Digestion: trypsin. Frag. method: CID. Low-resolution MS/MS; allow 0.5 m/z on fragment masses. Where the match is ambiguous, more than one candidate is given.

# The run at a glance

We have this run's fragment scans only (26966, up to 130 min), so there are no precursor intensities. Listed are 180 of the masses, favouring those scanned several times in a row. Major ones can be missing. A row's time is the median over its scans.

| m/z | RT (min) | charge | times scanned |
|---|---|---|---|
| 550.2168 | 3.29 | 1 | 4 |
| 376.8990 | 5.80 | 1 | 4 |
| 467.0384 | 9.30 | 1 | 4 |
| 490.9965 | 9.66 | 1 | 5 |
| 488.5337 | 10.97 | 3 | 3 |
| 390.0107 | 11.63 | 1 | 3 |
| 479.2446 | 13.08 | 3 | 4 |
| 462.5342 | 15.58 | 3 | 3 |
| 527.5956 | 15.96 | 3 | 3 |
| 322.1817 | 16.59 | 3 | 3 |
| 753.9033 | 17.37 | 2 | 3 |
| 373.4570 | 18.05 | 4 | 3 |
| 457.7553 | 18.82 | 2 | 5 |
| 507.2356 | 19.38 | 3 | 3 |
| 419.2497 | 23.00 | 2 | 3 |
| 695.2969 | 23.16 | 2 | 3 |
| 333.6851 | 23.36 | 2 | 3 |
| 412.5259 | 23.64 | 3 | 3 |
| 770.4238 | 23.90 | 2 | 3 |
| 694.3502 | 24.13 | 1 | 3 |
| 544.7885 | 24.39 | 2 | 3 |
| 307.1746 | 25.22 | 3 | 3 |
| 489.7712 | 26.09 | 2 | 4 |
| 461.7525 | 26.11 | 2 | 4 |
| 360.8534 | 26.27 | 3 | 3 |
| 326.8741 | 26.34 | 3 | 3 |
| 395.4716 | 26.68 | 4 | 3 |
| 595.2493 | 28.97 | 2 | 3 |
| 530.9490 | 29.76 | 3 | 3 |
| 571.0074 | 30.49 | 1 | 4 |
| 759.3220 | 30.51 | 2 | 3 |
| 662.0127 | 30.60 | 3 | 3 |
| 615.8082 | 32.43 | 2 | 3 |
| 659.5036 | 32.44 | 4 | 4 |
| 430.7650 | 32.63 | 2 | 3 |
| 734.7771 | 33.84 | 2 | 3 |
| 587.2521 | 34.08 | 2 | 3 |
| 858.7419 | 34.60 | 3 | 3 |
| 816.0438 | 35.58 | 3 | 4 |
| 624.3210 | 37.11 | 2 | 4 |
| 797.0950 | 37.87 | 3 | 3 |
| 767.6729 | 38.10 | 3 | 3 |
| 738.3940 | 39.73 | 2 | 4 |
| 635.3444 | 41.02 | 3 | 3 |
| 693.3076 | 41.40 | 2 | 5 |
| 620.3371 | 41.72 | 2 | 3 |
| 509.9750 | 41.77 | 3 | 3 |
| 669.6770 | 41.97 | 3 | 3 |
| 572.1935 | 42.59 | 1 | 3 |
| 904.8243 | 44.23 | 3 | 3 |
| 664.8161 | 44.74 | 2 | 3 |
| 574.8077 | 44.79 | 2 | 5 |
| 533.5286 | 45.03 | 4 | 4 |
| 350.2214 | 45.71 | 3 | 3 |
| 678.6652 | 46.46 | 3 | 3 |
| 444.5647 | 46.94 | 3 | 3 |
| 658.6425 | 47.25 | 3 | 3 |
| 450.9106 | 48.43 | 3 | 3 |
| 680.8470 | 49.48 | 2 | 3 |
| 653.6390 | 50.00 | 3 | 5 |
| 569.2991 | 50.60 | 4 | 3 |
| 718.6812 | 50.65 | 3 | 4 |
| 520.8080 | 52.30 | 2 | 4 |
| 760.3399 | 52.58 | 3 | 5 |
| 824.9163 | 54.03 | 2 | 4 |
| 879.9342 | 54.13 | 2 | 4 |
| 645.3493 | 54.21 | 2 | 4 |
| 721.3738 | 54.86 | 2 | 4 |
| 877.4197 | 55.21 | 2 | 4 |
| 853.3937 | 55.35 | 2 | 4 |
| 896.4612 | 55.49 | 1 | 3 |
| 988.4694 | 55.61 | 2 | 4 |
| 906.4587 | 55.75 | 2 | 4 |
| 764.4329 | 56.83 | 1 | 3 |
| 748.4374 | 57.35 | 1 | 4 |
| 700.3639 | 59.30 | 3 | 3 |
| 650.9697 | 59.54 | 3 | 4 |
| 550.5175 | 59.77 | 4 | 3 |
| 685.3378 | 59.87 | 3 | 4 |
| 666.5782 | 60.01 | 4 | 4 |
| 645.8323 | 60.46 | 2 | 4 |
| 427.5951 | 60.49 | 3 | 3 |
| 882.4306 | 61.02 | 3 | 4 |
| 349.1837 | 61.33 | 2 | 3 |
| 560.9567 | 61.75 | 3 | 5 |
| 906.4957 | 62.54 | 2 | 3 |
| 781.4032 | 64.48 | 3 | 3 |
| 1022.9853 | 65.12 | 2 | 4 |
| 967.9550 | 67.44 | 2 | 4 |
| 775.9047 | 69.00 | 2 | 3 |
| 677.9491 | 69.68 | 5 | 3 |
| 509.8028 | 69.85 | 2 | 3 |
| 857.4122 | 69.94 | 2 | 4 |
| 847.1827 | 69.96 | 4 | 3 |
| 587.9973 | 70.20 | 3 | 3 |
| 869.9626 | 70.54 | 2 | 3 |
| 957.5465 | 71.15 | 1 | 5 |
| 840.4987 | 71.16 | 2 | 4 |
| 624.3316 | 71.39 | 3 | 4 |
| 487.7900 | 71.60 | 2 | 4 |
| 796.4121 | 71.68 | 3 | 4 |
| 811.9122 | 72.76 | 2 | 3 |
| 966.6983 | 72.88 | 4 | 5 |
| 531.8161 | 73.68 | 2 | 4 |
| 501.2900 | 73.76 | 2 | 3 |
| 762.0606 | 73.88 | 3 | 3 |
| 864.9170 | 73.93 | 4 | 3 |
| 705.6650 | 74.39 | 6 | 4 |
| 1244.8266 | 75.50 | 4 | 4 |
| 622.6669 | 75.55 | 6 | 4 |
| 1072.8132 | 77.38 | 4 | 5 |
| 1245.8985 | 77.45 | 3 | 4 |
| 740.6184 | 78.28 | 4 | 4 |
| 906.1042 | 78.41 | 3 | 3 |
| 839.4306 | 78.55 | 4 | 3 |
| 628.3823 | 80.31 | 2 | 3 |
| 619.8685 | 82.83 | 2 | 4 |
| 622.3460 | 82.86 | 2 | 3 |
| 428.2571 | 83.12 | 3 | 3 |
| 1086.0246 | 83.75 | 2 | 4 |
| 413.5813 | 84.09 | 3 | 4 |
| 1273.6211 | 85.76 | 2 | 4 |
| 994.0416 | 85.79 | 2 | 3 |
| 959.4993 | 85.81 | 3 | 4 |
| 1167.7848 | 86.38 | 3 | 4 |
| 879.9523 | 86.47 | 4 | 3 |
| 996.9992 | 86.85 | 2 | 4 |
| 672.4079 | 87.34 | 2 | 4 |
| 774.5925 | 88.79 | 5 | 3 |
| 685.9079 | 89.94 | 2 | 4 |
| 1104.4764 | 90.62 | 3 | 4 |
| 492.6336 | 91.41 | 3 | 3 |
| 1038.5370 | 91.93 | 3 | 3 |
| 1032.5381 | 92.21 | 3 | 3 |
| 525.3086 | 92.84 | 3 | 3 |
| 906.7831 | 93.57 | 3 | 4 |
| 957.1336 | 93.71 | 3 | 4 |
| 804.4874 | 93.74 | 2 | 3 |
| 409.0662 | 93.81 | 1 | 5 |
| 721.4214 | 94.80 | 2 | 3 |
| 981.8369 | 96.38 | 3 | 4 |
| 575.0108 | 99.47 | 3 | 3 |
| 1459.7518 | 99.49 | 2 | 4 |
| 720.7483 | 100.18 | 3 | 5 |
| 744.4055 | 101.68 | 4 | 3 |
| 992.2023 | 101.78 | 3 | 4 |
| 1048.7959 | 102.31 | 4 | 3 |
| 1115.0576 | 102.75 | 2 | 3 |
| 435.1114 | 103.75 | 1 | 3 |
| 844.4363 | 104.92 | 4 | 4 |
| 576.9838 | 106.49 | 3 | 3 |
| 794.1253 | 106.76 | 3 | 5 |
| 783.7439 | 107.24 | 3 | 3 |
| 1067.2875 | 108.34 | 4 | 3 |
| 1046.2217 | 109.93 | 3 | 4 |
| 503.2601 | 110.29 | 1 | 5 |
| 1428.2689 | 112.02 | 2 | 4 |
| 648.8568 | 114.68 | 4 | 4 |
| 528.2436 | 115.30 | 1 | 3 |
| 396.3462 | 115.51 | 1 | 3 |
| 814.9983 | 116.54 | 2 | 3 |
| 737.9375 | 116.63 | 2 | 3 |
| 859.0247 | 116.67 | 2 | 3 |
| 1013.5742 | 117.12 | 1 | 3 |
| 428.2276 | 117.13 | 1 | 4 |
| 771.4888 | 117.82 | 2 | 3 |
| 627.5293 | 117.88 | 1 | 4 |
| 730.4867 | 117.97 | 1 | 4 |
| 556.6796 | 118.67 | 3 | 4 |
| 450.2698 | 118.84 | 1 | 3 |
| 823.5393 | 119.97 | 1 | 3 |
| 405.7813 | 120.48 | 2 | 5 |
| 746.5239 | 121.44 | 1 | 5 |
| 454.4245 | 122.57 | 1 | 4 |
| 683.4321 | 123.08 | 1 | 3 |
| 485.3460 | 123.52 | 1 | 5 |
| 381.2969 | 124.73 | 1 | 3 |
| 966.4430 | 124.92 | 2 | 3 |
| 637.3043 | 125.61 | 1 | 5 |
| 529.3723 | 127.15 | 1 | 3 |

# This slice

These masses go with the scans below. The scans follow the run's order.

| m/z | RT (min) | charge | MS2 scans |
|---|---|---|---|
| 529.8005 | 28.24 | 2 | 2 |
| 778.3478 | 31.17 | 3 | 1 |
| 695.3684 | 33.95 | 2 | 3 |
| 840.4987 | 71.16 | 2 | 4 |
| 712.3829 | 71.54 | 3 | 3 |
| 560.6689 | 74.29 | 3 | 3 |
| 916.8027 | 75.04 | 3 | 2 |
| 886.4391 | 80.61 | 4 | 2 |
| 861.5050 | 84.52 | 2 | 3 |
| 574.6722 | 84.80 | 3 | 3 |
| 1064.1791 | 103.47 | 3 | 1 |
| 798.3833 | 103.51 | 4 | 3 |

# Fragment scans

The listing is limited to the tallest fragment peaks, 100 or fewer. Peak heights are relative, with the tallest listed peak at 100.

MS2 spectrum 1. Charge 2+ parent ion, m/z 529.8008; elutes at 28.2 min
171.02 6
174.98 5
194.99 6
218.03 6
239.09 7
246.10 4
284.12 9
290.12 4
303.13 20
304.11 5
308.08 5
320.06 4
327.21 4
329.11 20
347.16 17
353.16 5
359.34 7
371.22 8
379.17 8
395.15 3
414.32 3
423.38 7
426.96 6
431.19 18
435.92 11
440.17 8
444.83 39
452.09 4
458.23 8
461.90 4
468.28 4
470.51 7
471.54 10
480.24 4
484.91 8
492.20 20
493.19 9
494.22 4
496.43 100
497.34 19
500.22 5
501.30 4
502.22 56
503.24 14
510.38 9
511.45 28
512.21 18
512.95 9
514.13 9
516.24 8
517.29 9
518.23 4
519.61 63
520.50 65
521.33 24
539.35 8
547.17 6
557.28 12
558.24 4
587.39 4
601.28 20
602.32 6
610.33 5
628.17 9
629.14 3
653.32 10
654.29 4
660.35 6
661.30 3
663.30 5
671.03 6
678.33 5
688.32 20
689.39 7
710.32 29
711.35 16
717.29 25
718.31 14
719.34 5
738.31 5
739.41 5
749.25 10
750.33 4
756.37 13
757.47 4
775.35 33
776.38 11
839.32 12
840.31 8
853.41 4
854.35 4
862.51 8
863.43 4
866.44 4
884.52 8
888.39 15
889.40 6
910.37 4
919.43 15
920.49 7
Best candidate: VALSSVAQGAR, secure, 99%
Peak annotations: 174.98 = y1+, 246.10 = y2+, 303.13 = y3+, 431.19 = y4+, 502.22 = y5+, 601.28 = y6+, 688.32 = y7+, 775.35 = y8+, 888.39 = y9+, 444.83 = y9++, 171.02 = b2+, 284.12 = b3+, 371.22 = b4+, 458.23 = b5+, 557.28 = b6+, 628.17 = b7+, 756.37 = b8+, 884.52 = b10+, 353.16 = b4-H2O+, 440.17 = b5-H2O+, 539.35 = b6-H2O+, 610.33 = b7-H2O+, 738.31 = b8-H2O+, 739.41 = b8-NH3+, 866.44 = b10-H2O+, 520.50 = precursor-H2O++, 503.24 = y5+ iso1, 558.24 = b6+ iso1, 602.32 = y6+ iso1, 629.14 = b7+ iso1, 689.39 = y7+ iso1, 757.47 = b8+ iso1, 776.38 = y8+ iso1, 889.40 = y9+ iso1

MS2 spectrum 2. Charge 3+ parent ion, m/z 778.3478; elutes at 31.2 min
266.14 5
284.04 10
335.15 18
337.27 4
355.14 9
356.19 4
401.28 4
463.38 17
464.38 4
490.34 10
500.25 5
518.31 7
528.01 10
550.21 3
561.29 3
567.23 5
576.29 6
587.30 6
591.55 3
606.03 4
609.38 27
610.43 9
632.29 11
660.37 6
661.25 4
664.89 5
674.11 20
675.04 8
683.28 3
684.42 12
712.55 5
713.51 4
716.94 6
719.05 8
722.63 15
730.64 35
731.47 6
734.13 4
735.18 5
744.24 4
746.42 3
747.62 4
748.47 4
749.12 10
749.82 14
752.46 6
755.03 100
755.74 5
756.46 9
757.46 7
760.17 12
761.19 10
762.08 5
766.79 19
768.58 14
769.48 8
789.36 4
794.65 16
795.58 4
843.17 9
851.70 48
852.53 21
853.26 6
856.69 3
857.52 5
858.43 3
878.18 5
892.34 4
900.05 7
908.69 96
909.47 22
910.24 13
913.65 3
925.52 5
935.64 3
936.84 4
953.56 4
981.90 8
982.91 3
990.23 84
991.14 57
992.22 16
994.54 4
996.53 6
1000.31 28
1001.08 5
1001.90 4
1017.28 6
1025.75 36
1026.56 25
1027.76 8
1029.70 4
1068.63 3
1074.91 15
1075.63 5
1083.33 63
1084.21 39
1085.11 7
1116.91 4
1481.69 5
Best candidate: APDAYNNQIEYEHRAPEC[+57.0215]R, secure, 99%
Peak annotations: 335.15 = y2+, 561.29 = y4+, 925.52 = y7+, 463.38 = y7++, 528.01 = y8++, 609.38 = y9++, 674.11 = y10++, 730.64 = y11++, 794.65 = y12++, 908.69 = y14++, 990.23 = y15++, 1025.75 = y16++, 684.42 = y16+++, 1083.33 = y17++, 722.63 = y17+++, 755.03 = y18+++, 284.04 = b3+, 355.14 = b4+, 518.31 = b5+, 746.42 = b7+, 935.64 = b16++, 1000.31 = b17++, 266.14 = b3-H2O+, 500.25 = b5-H2O+, 632.29 = y5+ or b6+, 851.70 = y13++ or b14++

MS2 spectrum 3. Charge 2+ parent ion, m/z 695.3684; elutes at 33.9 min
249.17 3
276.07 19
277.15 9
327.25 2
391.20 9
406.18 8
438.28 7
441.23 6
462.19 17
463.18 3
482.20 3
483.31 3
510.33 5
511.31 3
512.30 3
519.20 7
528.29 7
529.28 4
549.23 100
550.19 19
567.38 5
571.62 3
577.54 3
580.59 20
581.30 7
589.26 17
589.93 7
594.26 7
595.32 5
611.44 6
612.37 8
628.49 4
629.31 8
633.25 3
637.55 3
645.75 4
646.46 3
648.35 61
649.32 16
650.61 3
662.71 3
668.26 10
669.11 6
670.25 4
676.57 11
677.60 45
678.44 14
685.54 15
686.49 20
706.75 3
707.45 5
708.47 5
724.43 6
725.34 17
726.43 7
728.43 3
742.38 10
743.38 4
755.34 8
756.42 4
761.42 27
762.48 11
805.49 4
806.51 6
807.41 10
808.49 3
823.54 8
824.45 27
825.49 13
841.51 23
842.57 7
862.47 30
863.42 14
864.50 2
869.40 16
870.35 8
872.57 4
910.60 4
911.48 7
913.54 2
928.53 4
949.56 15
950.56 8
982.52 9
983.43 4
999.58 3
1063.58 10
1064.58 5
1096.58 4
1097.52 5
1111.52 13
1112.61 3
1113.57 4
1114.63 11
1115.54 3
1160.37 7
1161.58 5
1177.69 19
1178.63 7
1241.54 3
Best candidate: VLNNSTLVSADTR, secure, 99%
Peak annotations: 276.07 = y2+, 391.20 = y3+, 462.19 = y4+, 549.23 = y5+, 648.35 = y6+, 761.42 = y7+, 862.47 = y8+, 949.56 = y9+, 1063.58 = y10+, 1177.69 = y11+, 589.26 = y11++, 327.25 = b3+, 441.23 = b4+, 528.29 = b5+, 629.31 = b6+, 742.38 = b7+, 841.51 = b8+, 928.53 = b9+, 999.58 = b10+, 1114.63 = b11+, 510.33 = b5-H2O+, 612.37 = b6-NH3+, 724.43 = b7-H2O+, 725.34 = b7-NH3+, 823.54 = b8-H2O+, 824.45 = b8-NH3+, 910.60 = b9-H2O+, 911.48 = b9-NH3+, 982.52 = b10-NH3+, 1096.58 = b11-H2O+, 1097.52 = b11-NH3+, 686.49 = precursor-H2O++, 463.18 = y4+ iso1, 550.19 = y5+ iso1, 649.32 = y6+ iso1, 726.43 = b7-NH3+ iso1, 762.48 = y7+ iso1, 825.49 = b8-NH3+ iso1, 842.57 = b8+ iso1, 863.42 = y8+ iso1, 950.56 = y9+ iso1, 983.43 = b10-NH3+ iso1, 1064.58 = y10+ iso1, 1115.54 = b11+ iso1, 1178.63 = y11+ iso1

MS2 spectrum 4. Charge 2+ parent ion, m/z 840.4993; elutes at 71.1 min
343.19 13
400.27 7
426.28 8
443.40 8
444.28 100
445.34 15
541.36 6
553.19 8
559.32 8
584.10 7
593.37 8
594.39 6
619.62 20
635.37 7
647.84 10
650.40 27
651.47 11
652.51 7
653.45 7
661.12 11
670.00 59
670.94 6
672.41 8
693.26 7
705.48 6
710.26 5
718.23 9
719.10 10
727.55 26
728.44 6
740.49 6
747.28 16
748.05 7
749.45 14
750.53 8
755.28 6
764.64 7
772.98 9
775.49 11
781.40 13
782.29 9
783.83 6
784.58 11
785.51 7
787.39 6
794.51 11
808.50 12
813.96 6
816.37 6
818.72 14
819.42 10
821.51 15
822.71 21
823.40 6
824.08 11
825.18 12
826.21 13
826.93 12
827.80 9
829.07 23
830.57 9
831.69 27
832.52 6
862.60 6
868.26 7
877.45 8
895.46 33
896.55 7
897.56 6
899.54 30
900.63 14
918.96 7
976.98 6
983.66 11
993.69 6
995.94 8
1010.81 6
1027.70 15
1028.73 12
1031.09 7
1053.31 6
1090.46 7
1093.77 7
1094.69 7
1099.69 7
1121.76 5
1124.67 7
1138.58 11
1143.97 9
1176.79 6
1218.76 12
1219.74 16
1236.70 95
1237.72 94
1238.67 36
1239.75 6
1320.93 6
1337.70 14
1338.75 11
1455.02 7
Best candidate: LLDTPIKNLLDTPVK, secure, 99%
Peak annotations: 343.19 = y3+, 444.28 = y4+, 559.32 = y5+, 672.41 = y6+, 899.54 = y8+, 1027.70 = y9+, 1237.72 = y11+, 619.62 = y11++, 1338.75 = y12+, 670.00 = y12++, 727.55 = y13++, 781.40 = b7+, 895.46 = b8+, 1121.76 = b10+, 1236.70 = b11+, 1337.70 = b12+, 426.28 = y4-H2O+, 541.36 = y5-H2O+, 635.37 = b6-H2O+, 877.45 = b8-H2O+, 1218.76 = b11-H2O+, 1219.74 = y11-H2O+ or b11-NH3+, 831.69 = precursor-H2O++, 445.34 = y4+ iso1, 896.55 = b8+ iso1, 900.63 = y8+ iso1, 1028.73 = y9+ iso1, 1238.67 = y11+ iso1

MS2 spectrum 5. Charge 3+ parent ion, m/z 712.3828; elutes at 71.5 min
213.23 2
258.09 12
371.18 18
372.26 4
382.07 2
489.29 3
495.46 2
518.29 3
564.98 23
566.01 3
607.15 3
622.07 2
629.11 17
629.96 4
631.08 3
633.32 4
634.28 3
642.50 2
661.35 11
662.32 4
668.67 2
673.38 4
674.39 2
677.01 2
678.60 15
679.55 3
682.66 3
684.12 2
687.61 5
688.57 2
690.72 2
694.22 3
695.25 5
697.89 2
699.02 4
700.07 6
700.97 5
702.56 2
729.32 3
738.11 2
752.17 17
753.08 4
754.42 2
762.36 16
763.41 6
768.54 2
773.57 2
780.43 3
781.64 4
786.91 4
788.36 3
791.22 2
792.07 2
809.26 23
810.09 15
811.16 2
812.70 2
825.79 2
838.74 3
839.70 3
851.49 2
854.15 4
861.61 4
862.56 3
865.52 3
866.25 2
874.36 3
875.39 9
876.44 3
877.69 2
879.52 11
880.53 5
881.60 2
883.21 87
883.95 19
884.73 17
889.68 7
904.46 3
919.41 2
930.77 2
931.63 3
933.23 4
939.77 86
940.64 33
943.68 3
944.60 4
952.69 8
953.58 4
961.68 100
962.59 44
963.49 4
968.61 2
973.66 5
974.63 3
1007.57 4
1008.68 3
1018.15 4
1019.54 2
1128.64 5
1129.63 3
Best candidate: SK[+42.0106]IFDFVKPGVITGDDVQK, probable, 95%
Peak annotations: 489.29 = y4+, 661.35 = y6+, 762.36 = y7+, 875.39 = y8+, 1128.64 = y11+, 564.98 = y11++, 629.11 = y12++, 752.17 = y14++, 809.26 = y15++, 883.21 = y16++, 939.77 = y17++, 258.09 = b2+, 371.18 = b3+, 518.29 = b4+, 633.32 = b5+, 780.43 = b6+, 879.52 = b7+, 1007.57 = b8+, 678.60 = y13++ or b12-H2O++, 372.26 = b3+ iso1, 662.32 = y6+ iso1, 876.44 = y8+ iso1, 880.53 = b7+ iso1, 1008.68 = b8+ iso1, 1129.63 = y11+ iso1

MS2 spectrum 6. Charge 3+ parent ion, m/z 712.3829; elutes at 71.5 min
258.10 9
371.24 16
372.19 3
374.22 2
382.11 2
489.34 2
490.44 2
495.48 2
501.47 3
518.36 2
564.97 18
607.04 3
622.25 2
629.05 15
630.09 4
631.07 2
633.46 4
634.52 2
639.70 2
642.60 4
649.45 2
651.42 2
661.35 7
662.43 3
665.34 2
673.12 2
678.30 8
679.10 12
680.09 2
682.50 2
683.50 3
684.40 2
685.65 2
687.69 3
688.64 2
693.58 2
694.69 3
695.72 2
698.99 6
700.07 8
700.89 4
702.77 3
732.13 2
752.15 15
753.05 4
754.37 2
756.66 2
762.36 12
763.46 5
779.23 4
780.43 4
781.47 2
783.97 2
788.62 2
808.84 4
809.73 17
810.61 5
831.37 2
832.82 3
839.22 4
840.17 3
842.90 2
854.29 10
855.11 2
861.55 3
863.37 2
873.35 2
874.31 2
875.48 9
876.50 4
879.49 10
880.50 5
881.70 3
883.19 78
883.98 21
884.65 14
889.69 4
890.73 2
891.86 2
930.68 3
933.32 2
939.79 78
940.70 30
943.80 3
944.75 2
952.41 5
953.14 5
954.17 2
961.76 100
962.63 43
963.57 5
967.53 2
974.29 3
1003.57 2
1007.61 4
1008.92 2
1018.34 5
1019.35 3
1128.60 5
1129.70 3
Same precursor as scan 5 and at about the same time. Shared peaks include that scan's y8+, y11+, y11++, y12++, y14++, y15++, y16++ and y17++.
Best candidate: SK[+42.0106]IFDFVKPGVITGDDVQK, probable, 90%; or [+42.0106]-SKIFDFVKPGVITGDDVQK, outside chance, 10%
Peak annotations, assuming the first: 661.35 = y6+, 762.36 = y7+, 875.48 = y8+, 1128.60 = y11+, 564.97 = y11++, 629.05 = y12++, 752.15 = y14++, 809.73 = y15++, 883.19 = y16++, 939.79 = y17++, 258.10 = b2+, 371.24 = b3+, 633.46 = b5+, 879.49 = b7+, 1007.61 = b8+, 678.30 = y13++ or b12-H2O++, 372.19 = b3+ iso1, 634.52 = b5+ iso1, 662.43 = y6+ iso1, 876.50 = y8+ iso1, 880.50 = b7+ iso1, 1129.70 = y11+ iso1

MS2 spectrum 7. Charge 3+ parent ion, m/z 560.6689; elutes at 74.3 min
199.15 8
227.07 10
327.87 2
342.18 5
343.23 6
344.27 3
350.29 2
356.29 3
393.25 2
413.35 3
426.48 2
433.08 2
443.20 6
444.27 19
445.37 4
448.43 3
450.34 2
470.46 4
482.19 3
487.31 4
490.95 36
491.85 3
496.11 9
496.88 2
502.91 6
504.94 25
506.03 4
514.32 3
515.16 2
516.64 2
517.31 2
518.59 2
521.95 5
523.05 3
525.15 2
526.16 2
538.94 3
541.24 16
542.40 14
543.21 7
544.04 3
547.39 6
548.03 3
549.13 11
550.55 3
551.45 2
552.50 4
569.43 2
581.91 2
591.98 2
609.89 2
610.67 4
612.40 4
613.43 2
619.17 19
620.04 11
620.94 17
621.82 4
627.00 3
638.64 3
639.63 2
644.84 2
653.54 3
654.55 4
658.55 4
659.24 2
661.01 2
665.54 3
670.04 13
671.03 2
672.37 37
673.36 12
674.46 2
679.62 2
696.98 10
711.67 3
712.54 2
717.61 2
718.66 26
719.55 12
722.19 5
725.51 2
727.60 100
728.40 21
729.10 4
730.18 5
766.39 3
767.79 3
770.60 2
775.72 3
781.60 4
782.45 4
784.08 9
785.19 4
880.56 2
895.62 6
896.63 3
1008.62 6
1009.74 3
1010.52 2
The same neutral mass as scan 4, at another charge, but 3 min later. Shared peaks include scan 4's y3+, y4+, y6+, y12++ and y13++.
Best candidate: LLDTPIKNLLDTPVK, secure, 99%
Peak annotations: 343.23 = y3+, 444.27 = y4+, 672.37 = y6+, 514.32 = y9++, 670.04 = y12++, 727.60 = y13++, 784.08 = y14++, 227.07 = b2+, 342.18 = b3+, 443.20 = b4+, 1008.62 = b9+, 504.94 = b9++, 541.24 = y5-H2O+, 199.15 = a2+, 619.17 = b11++ or y11++, 445.37 = y4+ iso1, 673.36 = y6+ iso1, 1009.74 = b9+ iso1

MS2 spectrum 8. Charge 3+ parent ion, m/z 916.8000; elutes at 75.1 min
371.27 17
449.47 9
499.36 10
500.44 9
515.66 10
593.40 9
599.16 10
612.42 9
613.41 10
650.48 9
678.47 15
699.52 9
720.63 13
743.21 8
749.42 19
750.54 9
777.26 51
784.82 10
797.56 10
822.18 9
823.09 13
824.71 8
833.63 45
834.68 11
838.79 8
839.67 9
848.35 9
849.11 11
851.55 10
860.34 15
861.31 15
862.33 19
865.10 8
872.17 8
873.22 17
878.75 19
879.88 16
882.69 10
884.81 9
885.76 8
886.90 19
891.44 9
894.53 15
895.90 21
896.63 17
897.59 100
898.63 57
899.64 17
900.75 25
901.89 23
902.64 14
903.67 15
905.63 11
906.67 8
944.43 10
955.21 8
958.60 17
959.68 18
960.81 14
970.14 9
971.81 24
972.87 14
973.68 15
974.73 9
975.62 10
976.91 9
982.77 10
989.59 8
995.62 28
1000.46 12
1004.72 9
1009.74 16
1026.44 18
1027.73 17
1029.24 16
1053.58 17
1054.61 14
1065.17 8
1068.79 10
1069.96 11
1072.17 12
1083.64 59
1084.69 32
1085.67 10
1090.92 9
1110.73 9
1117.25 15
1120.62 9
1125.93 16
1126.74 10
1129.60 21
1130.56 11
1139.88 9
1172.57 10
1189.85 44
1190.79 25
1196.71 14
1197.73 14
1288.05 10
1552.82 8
Best candidate: YFAETTALRPDCAIIGEPTSLQPVR, secure, 99%
Peak annotations: 371.27 = y3+, 499.36 = y4+, 612.42 = y5+, 699.52 = y6+, 897.59 = y8+, 1083.64 = y10+, 1196.71 = y11+, 1053.58 = b9+, 720.63 = b13++, 1552.82 = b14+, 777.26 = b14++, 833.63 = b15++, 1189.85 = b22++, 449.47 = y8++ or b8++, 898.63 = y8+ iso1, 1054.61 = b9+ iso1, 1084.69 = y10+ iso1

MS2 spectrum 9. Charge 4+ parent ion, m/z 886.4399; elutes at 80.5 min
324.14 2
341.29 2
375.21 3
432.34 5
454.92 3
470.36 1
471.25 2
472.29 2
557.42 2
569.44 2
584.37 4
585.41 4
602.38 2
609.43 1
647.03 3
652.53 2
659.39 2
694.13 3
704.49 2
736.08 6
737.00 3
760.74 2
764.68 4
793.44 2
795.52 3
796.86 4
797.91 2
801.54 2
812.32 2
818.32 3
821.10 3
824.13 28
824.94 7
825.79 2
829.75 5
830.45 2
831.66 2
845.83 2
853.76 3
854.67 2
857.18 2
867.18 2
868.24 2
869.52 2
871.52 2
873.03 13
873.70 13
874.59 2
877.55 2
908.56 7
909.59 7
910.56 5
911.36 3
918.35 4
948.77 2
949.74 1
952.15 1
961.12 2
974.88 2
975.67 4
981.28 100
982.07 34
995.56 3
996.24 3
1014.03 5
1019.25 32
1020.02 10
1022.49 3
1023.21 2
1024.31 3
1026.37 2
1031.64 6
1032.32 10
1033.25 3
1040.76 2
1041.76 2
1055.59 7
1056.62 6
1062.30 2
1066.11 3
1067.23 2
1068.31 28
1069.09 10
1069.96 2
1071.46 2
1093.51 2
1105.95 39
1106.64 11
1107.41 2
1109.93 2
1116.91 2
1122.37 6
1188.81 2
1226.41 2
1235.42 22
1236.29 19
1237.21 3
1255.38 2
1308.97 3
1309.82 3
Best candidate: QVIFNPNLFPYENMEGKIDRPEEYADIATK with an M+1 precursor, probable, 95%; or QVIFNPNLFPYEN[+0.9840]MEGKIDRPEEYADIATK, outside chance, 5%
Peak annotations, assuming the first: 432.34 = y4+, 1235.42 = y21++, 824.13 = y21+++, 873.03 = y22+++, 981.28 = y25+++, 1019.25 = y26+++, 1105.95 = y28+++, 1068.31 = b18++, 1022.49 = y9-NH3+, 584.37 = b5-H2O+, 908.56 = b8-H2O+, 1055.59 = b9-H2O+

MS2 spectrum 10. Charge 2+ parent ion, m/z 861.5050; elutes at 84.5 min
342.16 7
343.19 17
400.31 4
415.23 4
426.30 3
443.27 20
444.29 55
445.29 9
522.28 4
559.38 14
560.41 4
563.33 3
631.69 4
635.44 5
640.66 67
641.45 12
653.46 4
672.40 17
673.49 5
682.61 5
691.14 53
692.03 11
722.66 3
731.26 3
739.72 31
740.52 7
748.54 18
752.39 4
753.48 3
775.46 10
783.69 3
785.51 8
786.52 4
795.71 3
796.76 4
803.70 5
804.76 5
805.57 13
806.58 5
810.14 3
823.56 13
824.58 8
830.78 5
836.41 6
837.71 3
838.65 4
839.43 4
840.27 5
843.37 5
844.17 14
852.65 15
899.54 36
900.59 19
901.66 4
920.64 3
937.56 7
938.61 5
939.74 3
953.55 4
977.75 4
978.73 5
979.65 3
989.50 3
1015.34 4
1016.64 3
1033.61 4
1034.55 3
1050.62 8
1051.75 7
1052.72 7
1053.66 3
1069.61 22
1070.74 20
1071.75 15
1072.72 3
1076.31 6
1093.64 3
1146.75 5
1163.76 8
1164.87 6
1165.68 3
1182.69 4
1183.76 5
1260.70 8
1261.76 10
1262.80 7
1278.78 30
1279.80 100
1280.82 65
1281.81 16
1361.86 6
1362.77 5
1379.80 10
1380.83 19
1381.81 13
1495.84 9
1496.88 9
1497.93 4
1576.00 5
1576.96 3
Relative to scan 7, this peptide measures about 42.01 Da heavier. Recurring here: scan 7's b3+, b4+, y3+, y4+ and y6+. Shifted by that mass, divided by the ion's charge: scan 7's b9+ to 1050.62, y12++ to 691.14, y13++ to 748.54.
Best candidate: LLDTPIK[+42.0106]NLLDTPVK, secure, 99%
Peak annotations: 343.19 = y3+, 444.29 = y4+, 559.38 = y5+, 672.40 = y6+, 785.51 = y7+, 899.54 = y8+, 1069.61 = y9+, 1182.69 = y10+, 1279.80 = y11+, 640.66 = y11++, 1380.83 = y12+, 691.14 = y12++, 1495.84 = y13+, 748.54 = y13++, 342.16 = b3+, 443.27 = b4+, 653.46 = b6+, 823.56 = b7+, 937.56 = b8+, 1050.62 = b9+, 1163.76 = b10+, 1278.78 = b11+, 1379.80 = b12+, 1576.00 = b14+, 426.30 = y4-H2O+, 522.28 = b5-H2O+, 635.44 = b6-H2O+, 1033.61 = b9-NH3+, 1146.75 = b10-NH3+, 1260.70 = b11-H2O+, 1361.86 = b12-H2O+, 415.23 = a4+, 1261.76 = b11-NH3+ or y11-H2O+, 852.65 = precursor-H2O++, 445.29 = y4+ iso1, 560.41 = y5+ iso1, 673.49 = y6+ iso1, 786.52 = y7+ iso1, 824.58 = b7+ iso1, 900.59 = y8+ iso1, 938.61 = b8+ iso1, 1034.55 = b9-NH3+ iso1, 1051.75 = b9+ iso1, 1164.87 = b10+ iso1, 1280.82 = y11+ iso1, 1381.81 = y12+ iso1, 1496.88 = y13+ iso1, 1576.96 = b14+ iso1

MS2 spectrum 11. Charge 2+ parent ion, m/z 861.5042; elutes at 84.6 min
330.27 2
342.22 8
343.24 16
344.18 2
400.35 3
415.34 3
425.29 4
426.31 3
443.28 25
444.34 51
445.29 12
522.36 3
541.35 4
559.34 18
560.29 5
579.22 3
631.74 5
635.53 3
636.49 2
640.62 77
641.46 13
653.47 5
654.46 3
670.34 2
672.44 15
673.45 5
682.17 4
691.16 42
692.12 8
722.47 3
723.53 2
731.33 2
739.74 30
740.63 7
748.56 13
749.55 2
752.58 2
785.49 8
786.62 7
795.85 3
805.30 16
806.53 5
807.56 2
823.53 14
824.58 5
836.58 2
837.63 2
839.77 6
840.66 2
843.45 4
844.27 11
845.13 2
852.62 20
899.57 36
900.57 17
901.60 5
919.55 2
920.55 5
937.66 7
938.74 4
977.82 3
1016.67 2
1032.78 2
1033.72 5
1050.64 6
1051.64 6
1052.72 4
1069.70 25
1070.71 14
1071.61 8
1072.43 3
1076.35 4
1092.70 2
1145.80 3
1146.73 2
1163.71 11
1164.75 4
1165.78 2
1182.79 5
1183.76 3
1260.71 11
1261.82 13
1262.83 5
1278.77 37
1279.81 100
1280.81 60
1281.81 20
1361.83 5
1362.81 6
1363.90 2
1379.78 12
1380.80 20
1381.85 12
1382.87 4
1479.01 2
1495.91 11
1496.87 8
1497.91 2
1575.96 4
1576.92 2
The same precursor as scan 10 and at about the same time. Recurring here: that scan's y9+, y10+, y11+, y11++, y12+, y12++, y13+ and y13++.
Best candidate: LLDTPIK[+42.0106]NLLDTPVK, secure, 99%
Peak annotations: 343.24 = y3+, 444.34 = y4+, 559.34 = y5+, 672.44 = y6+, 785.49 = y7+, 899.57 = y8+, 1069.70 = y9+, 1182.79 = y10+, 1279.81 = y11+, 640.62 = y11++, 1380.80 = y12+, 691.16 = y12++, 1495.91 = y13+, 748.56 = y13++, 805.30 = y14++, 342.22 = b3+, 443.28 = b4+, 653.47 = b6+, 823.53 = b7+, 937.66 = b8+, 1050.64 = b9+, 1163.71 = b10+, 1278.77 = b11+, 1379.78 = b12+, 1575.96 = b14+, 541.35 = y5-H2O+, 425.29 = b4-H2O+, 522.36 = b5-H2O+, 635.53 = b6-H2O+, 919.55 = b8-H2O+, 920.55 = b8-NH3+, 1032.78 = b9-H2O+, 1033.72 = b9-NH3+, 1145.80 = b10-H2O+, 1260.71 = b11-H2O+, 1361.83 = b12-H2O+, 415.34 = a4+, 1261.82 = y11-H2O+ or b11-NH3+, 852.62 = precursor-H2O++, 445.29 = y4+ iso1, 560.29 = y5+ iso1, 673.45 = y6+ iso1, 824.58 = b7+ iso1, 900.57 = y8+ iso1, 938.74 = b8+ iso1, 1070.71 = y9+ iso1, 1183.76 = y10+ iso1, 1280.81 = y11+ iso1, 1381.85 = y12+ iso1, 1496.87 = y13+ iso1, 1576.92 = b14+ iso1

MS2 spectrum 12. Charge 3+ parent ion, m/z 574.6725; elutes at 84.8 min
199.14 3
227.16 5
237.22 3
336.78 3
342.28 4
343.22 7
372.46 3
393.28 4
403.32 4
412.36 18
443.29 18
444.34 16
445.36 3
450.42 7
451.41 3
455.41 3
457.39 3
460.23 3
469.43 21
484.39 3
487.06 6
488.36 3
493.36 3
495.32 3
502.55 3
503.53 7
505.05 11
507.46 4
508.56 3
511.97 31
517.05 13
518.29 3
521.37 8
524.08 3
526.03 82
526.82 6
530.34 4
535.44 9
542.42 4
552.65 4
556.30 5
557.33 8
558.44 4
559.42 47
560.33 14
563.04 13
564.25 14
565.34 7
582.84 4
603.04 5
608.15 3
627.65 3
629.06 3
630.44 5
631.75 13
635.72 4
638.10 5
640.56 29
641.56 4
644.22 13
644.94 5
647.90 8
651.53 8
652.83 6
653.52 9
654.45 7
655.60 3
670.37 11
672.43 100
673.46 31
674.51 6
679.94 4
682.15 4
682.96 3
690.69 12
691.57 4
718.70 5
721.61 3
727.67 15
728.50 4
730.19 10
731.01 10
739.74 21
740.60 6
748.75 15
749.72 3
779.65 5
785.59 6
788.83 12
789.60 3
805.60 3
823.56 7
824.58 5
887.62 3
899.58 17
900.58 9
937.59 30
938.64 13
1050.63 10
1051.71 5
Same neutral mass as scan 10, at another charge and at about the same time. Shared peaks include scan 10's y3+, y4+, y5+, y6+, y7+, y8+, y11++ and y13++.
Best candidate: LLDTPIK[+42.0106]NLLDTPVK, secure, 99%
Peak annotations: 343.22 = y3+, 444.34 = y4+, 559.42 = y5+, 672.43 = y6+, 785.59 = y7+, 393.28 = y7++, 899.58 = y8+, 535.44 = y9++, 640.56 = y11++, 748.75 = y13++, 227.16 = b2+, 342.28 = b3+, 443.29 = b4+, 653.52 = b6+, 823.56 = b7+, 412.36 = b7++, 937.59 = b8+, 469.43 = b8++, 1050.63 = b9+, 526.03 = b9++, 690.69 = b12++, 788.83 = b14++, 517.05 = b9-H2O++, 730.19 = b13-H2O++, 445.36 = y4+ iso1, 560.33 = y5+ iso1, 673.46 = y6+ iso1, 900.58 = y8+ iso1, 938.64 = b8+ iso1, 1051.71 = b9+ iso1

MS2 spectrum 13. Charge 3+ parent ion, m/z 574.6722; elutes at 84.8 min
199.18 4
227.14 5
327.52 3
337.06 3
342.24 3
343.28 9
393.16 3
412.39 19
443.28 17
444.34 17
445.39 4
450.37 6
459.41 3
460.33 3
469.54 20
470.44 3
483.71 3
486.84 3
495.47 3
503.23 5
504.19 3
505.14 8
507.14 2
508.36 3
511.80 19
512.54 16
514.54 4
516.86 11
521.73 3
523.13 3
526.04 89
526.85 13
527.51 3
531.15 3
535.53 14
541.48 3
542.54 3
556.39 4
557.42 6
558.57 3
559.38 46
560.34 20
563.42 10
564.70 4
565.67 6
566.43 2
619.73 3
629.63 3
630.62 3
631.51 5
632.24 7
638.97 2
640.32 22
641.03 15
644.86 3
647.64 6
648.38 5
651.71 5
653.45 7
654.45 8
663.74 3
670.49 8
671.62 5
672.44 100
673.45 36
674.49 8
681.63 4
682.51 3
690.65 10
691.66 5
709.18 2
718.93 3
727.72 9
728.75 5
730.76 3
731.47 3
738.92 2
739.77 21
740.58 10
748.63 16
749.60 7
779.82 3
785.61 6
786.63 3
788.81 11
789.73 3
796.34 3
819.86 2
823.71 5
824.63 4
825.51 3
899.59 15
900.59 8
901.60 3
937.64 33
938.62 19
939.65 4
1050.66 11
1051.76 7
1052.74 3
Same neutral mass as scan 10, in a different charge state and at about the same time. Recurring here: that scan's b9+, y3+, y4+, y5+, y6+, y7+, y8+ and y13++.
Best candidate: LLDTPIK[+42.0106]NLLDTPVK, secure, 99%
Peak annotations: 343.28 = y3+, 444.34 = y4+, 559.38 = y5+, 672.44 = y6+, 785.61 = y7+, 899.59 = y8+, 450.37 = y8++, 535.53 = y9++, 748.63 = y13++, 227.14 = b2+, 342.24 = b3+, 443.28 = b4+, 653.45 = b6+, 412.39 = b7++, 937.64 = b8+, 469.54 = b8++, 1050.66 = b9+, 526.04 = b9++, 690.65 = b12++, 788.81 = b14++, 654.45 = y6-H2O+, 516.86 = b9-H2O++, 640.32 = y11++ or b11++, 445.39 = y4+ iso1, 560.34 = y5+ iso1, 673.45 = y6+ iso1, 786.63 = y7+ iso1, 900.59 = y8+ iso1, 938.62 = b8+ iso1, 1051.76 = b9+ iso1

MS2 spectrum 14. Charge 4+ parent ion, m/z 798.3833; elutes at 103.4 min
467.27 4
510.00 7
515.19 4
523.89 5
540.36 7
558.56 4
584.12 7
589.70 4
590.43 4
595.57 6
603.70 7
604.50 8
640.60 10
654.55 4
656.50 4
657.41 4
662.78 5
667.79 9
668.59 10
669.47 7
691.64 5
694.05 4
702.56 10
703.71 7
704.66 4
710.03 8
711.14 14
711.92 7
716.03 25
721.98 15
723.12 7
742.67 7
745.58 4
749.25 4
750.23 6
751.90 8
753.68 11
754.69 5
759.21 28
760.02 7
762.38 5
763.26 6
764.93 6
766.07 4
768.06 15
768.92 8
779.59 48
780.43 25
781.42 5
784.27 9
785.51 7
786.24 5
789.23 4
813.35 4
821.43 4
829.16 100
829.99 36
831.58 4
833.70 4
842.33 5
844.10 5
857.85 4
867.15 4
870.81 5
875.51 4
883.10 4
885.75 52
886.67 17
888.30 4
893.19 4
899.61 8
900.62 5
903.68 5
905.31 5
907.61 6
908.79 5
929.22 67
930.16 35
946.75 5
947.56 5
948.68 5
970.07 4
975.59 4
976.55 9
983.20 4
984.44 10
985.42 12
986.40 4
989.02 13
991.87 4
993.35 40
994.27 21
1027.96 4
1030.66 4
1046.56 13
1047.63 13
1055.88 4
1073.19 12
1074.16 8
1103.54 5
Best candidate: LNEKALDDFC[+57.0215]QSLVDYLSAGHFSIYER, secure, 99%
Peak annotations: 640.60 = y11++, 721.98 = y12++, 779.59 = y13++, 829.16 = y14++, 885.75 = y15++, 929.22 = y16++, 993.35 = y17++, 1073.19 = y18++, 716.03 = y18+++, 784.27 = b7+, 899.61 = b8+, 1046.56 = b9+, 667.79 = b11++, 768.06 = b13++, 900.62 = b8+ iso1

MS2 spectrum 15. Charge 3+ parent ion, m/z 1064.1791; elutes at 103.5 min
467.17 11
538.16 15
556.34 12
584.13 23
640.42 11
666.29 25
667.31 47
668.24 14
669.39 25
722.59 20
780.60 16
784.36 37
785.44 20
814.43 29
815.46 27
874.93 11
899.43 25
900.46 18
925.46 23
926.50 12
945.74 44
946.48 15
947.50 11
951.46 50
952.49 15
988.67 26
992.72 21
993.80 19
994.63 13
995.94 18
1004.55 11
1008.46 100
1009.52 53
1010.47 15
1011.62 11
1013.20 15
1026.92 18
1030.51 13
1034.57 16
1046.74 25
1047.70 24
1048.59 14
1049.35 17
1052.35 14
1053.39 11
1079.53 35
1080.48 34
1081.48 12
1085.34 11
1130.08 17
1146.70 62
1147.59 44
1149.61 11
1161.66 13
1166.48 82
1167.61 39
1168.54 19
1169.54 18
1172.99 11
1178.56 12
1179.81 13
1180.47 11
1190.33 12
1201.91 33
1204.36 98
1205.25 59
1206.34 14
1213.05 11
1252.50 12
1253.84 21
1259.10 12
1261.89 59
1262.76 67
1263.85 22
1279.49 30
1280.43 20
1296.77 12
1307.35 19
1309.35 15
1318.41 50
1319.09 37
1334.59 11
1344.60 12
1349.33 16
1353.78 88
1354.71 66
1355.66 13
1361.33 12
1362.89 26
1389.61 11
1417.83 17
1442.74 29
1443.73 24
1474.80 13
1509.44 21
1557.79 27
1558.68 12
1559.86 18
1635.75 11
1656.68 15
The same neutral mass as scan 14, at another charge and at about the same time. The peaks in common include scan 14's b7+, b8+ and y11++.
Best candidate: LNEKALDDFC[+57.0215]QSLVDYLSAGHFSIYER, secure, 99%
Peak annotations: 467.17 = y3+, 667.31 = y5+, 814.43 = y6+, 951.46 = y7+, 1008.46 = y8+, 1079.53 = y9+, 1166.48 = y10+, 1279.49 = y11+, 640.42 = y11++, 1442.74 = y12+, 1557.79 = y13+, 1146.70 = y19++, 1204.36 = y20++, 1261.89 = y21++, 1318.41 = y22++, 1353.78 = y23++, 1417.83 = y24++, 945.74 = y24+++, 556.34 = b5+, 669.39 = b6+, 784.36 = b7+, 899.43 = b8+, 1334.59 = b11+, 874.93 = b15++, 1013.20 = b17++, 1262.76 = b22++, 1362.89 = b24++, 1178.56 = a10+, 668.24 = y5+ iso1, 785.44 = b7+ iso1, 900.46 = b8+ iso1, 952.49 = y7+ iso1, 1009.52 = y8+ iso1, 1167.61 = y10+ iso1, 1280.43 = y11+ iso1, 1443.73 = y12+ iso1, 1558.68 = y13+ iso1

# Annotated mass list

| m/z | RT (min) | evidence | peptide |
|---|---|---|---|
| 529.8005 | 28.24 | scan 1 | VALSSVAQGAR |
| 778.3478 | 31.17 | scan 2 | APDAYNNQIEYEHRAPEC[+57.0215]R |
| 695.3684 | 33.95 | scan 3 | VLNNSTLVSADTR |
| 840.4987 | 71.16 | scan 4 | LLDTPIKNLLDTPVK |
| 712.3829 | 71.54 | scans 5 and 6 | SK[+42.0106]IFDFVKPGVITGDDVQK |
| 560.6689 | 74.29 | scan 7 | LLDTPIKNLLDTPVK |
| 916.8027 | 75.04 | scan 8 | YFAETTALRPDCAIIGEPTSLQPVR |
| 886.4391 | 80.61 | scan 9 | QVIFNPNLFPYENMEGKIDRPEEYADIATK with an M+1 precursor |
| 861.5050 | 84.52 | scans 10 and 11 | LLDTPIK[+42.0106]NLLDTPVK |
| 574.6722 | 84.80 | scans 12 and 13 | LLDTPIK[+42.0106]NLLDTPVK |
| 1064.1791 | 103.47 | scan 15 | LNEKALDDFC[+57.0215]QSLVDYLSAGHFSIYER |
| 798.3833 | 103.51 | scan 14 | LNEKALDDFC[+57.0215]QSLVDYLSAGHFSIYER |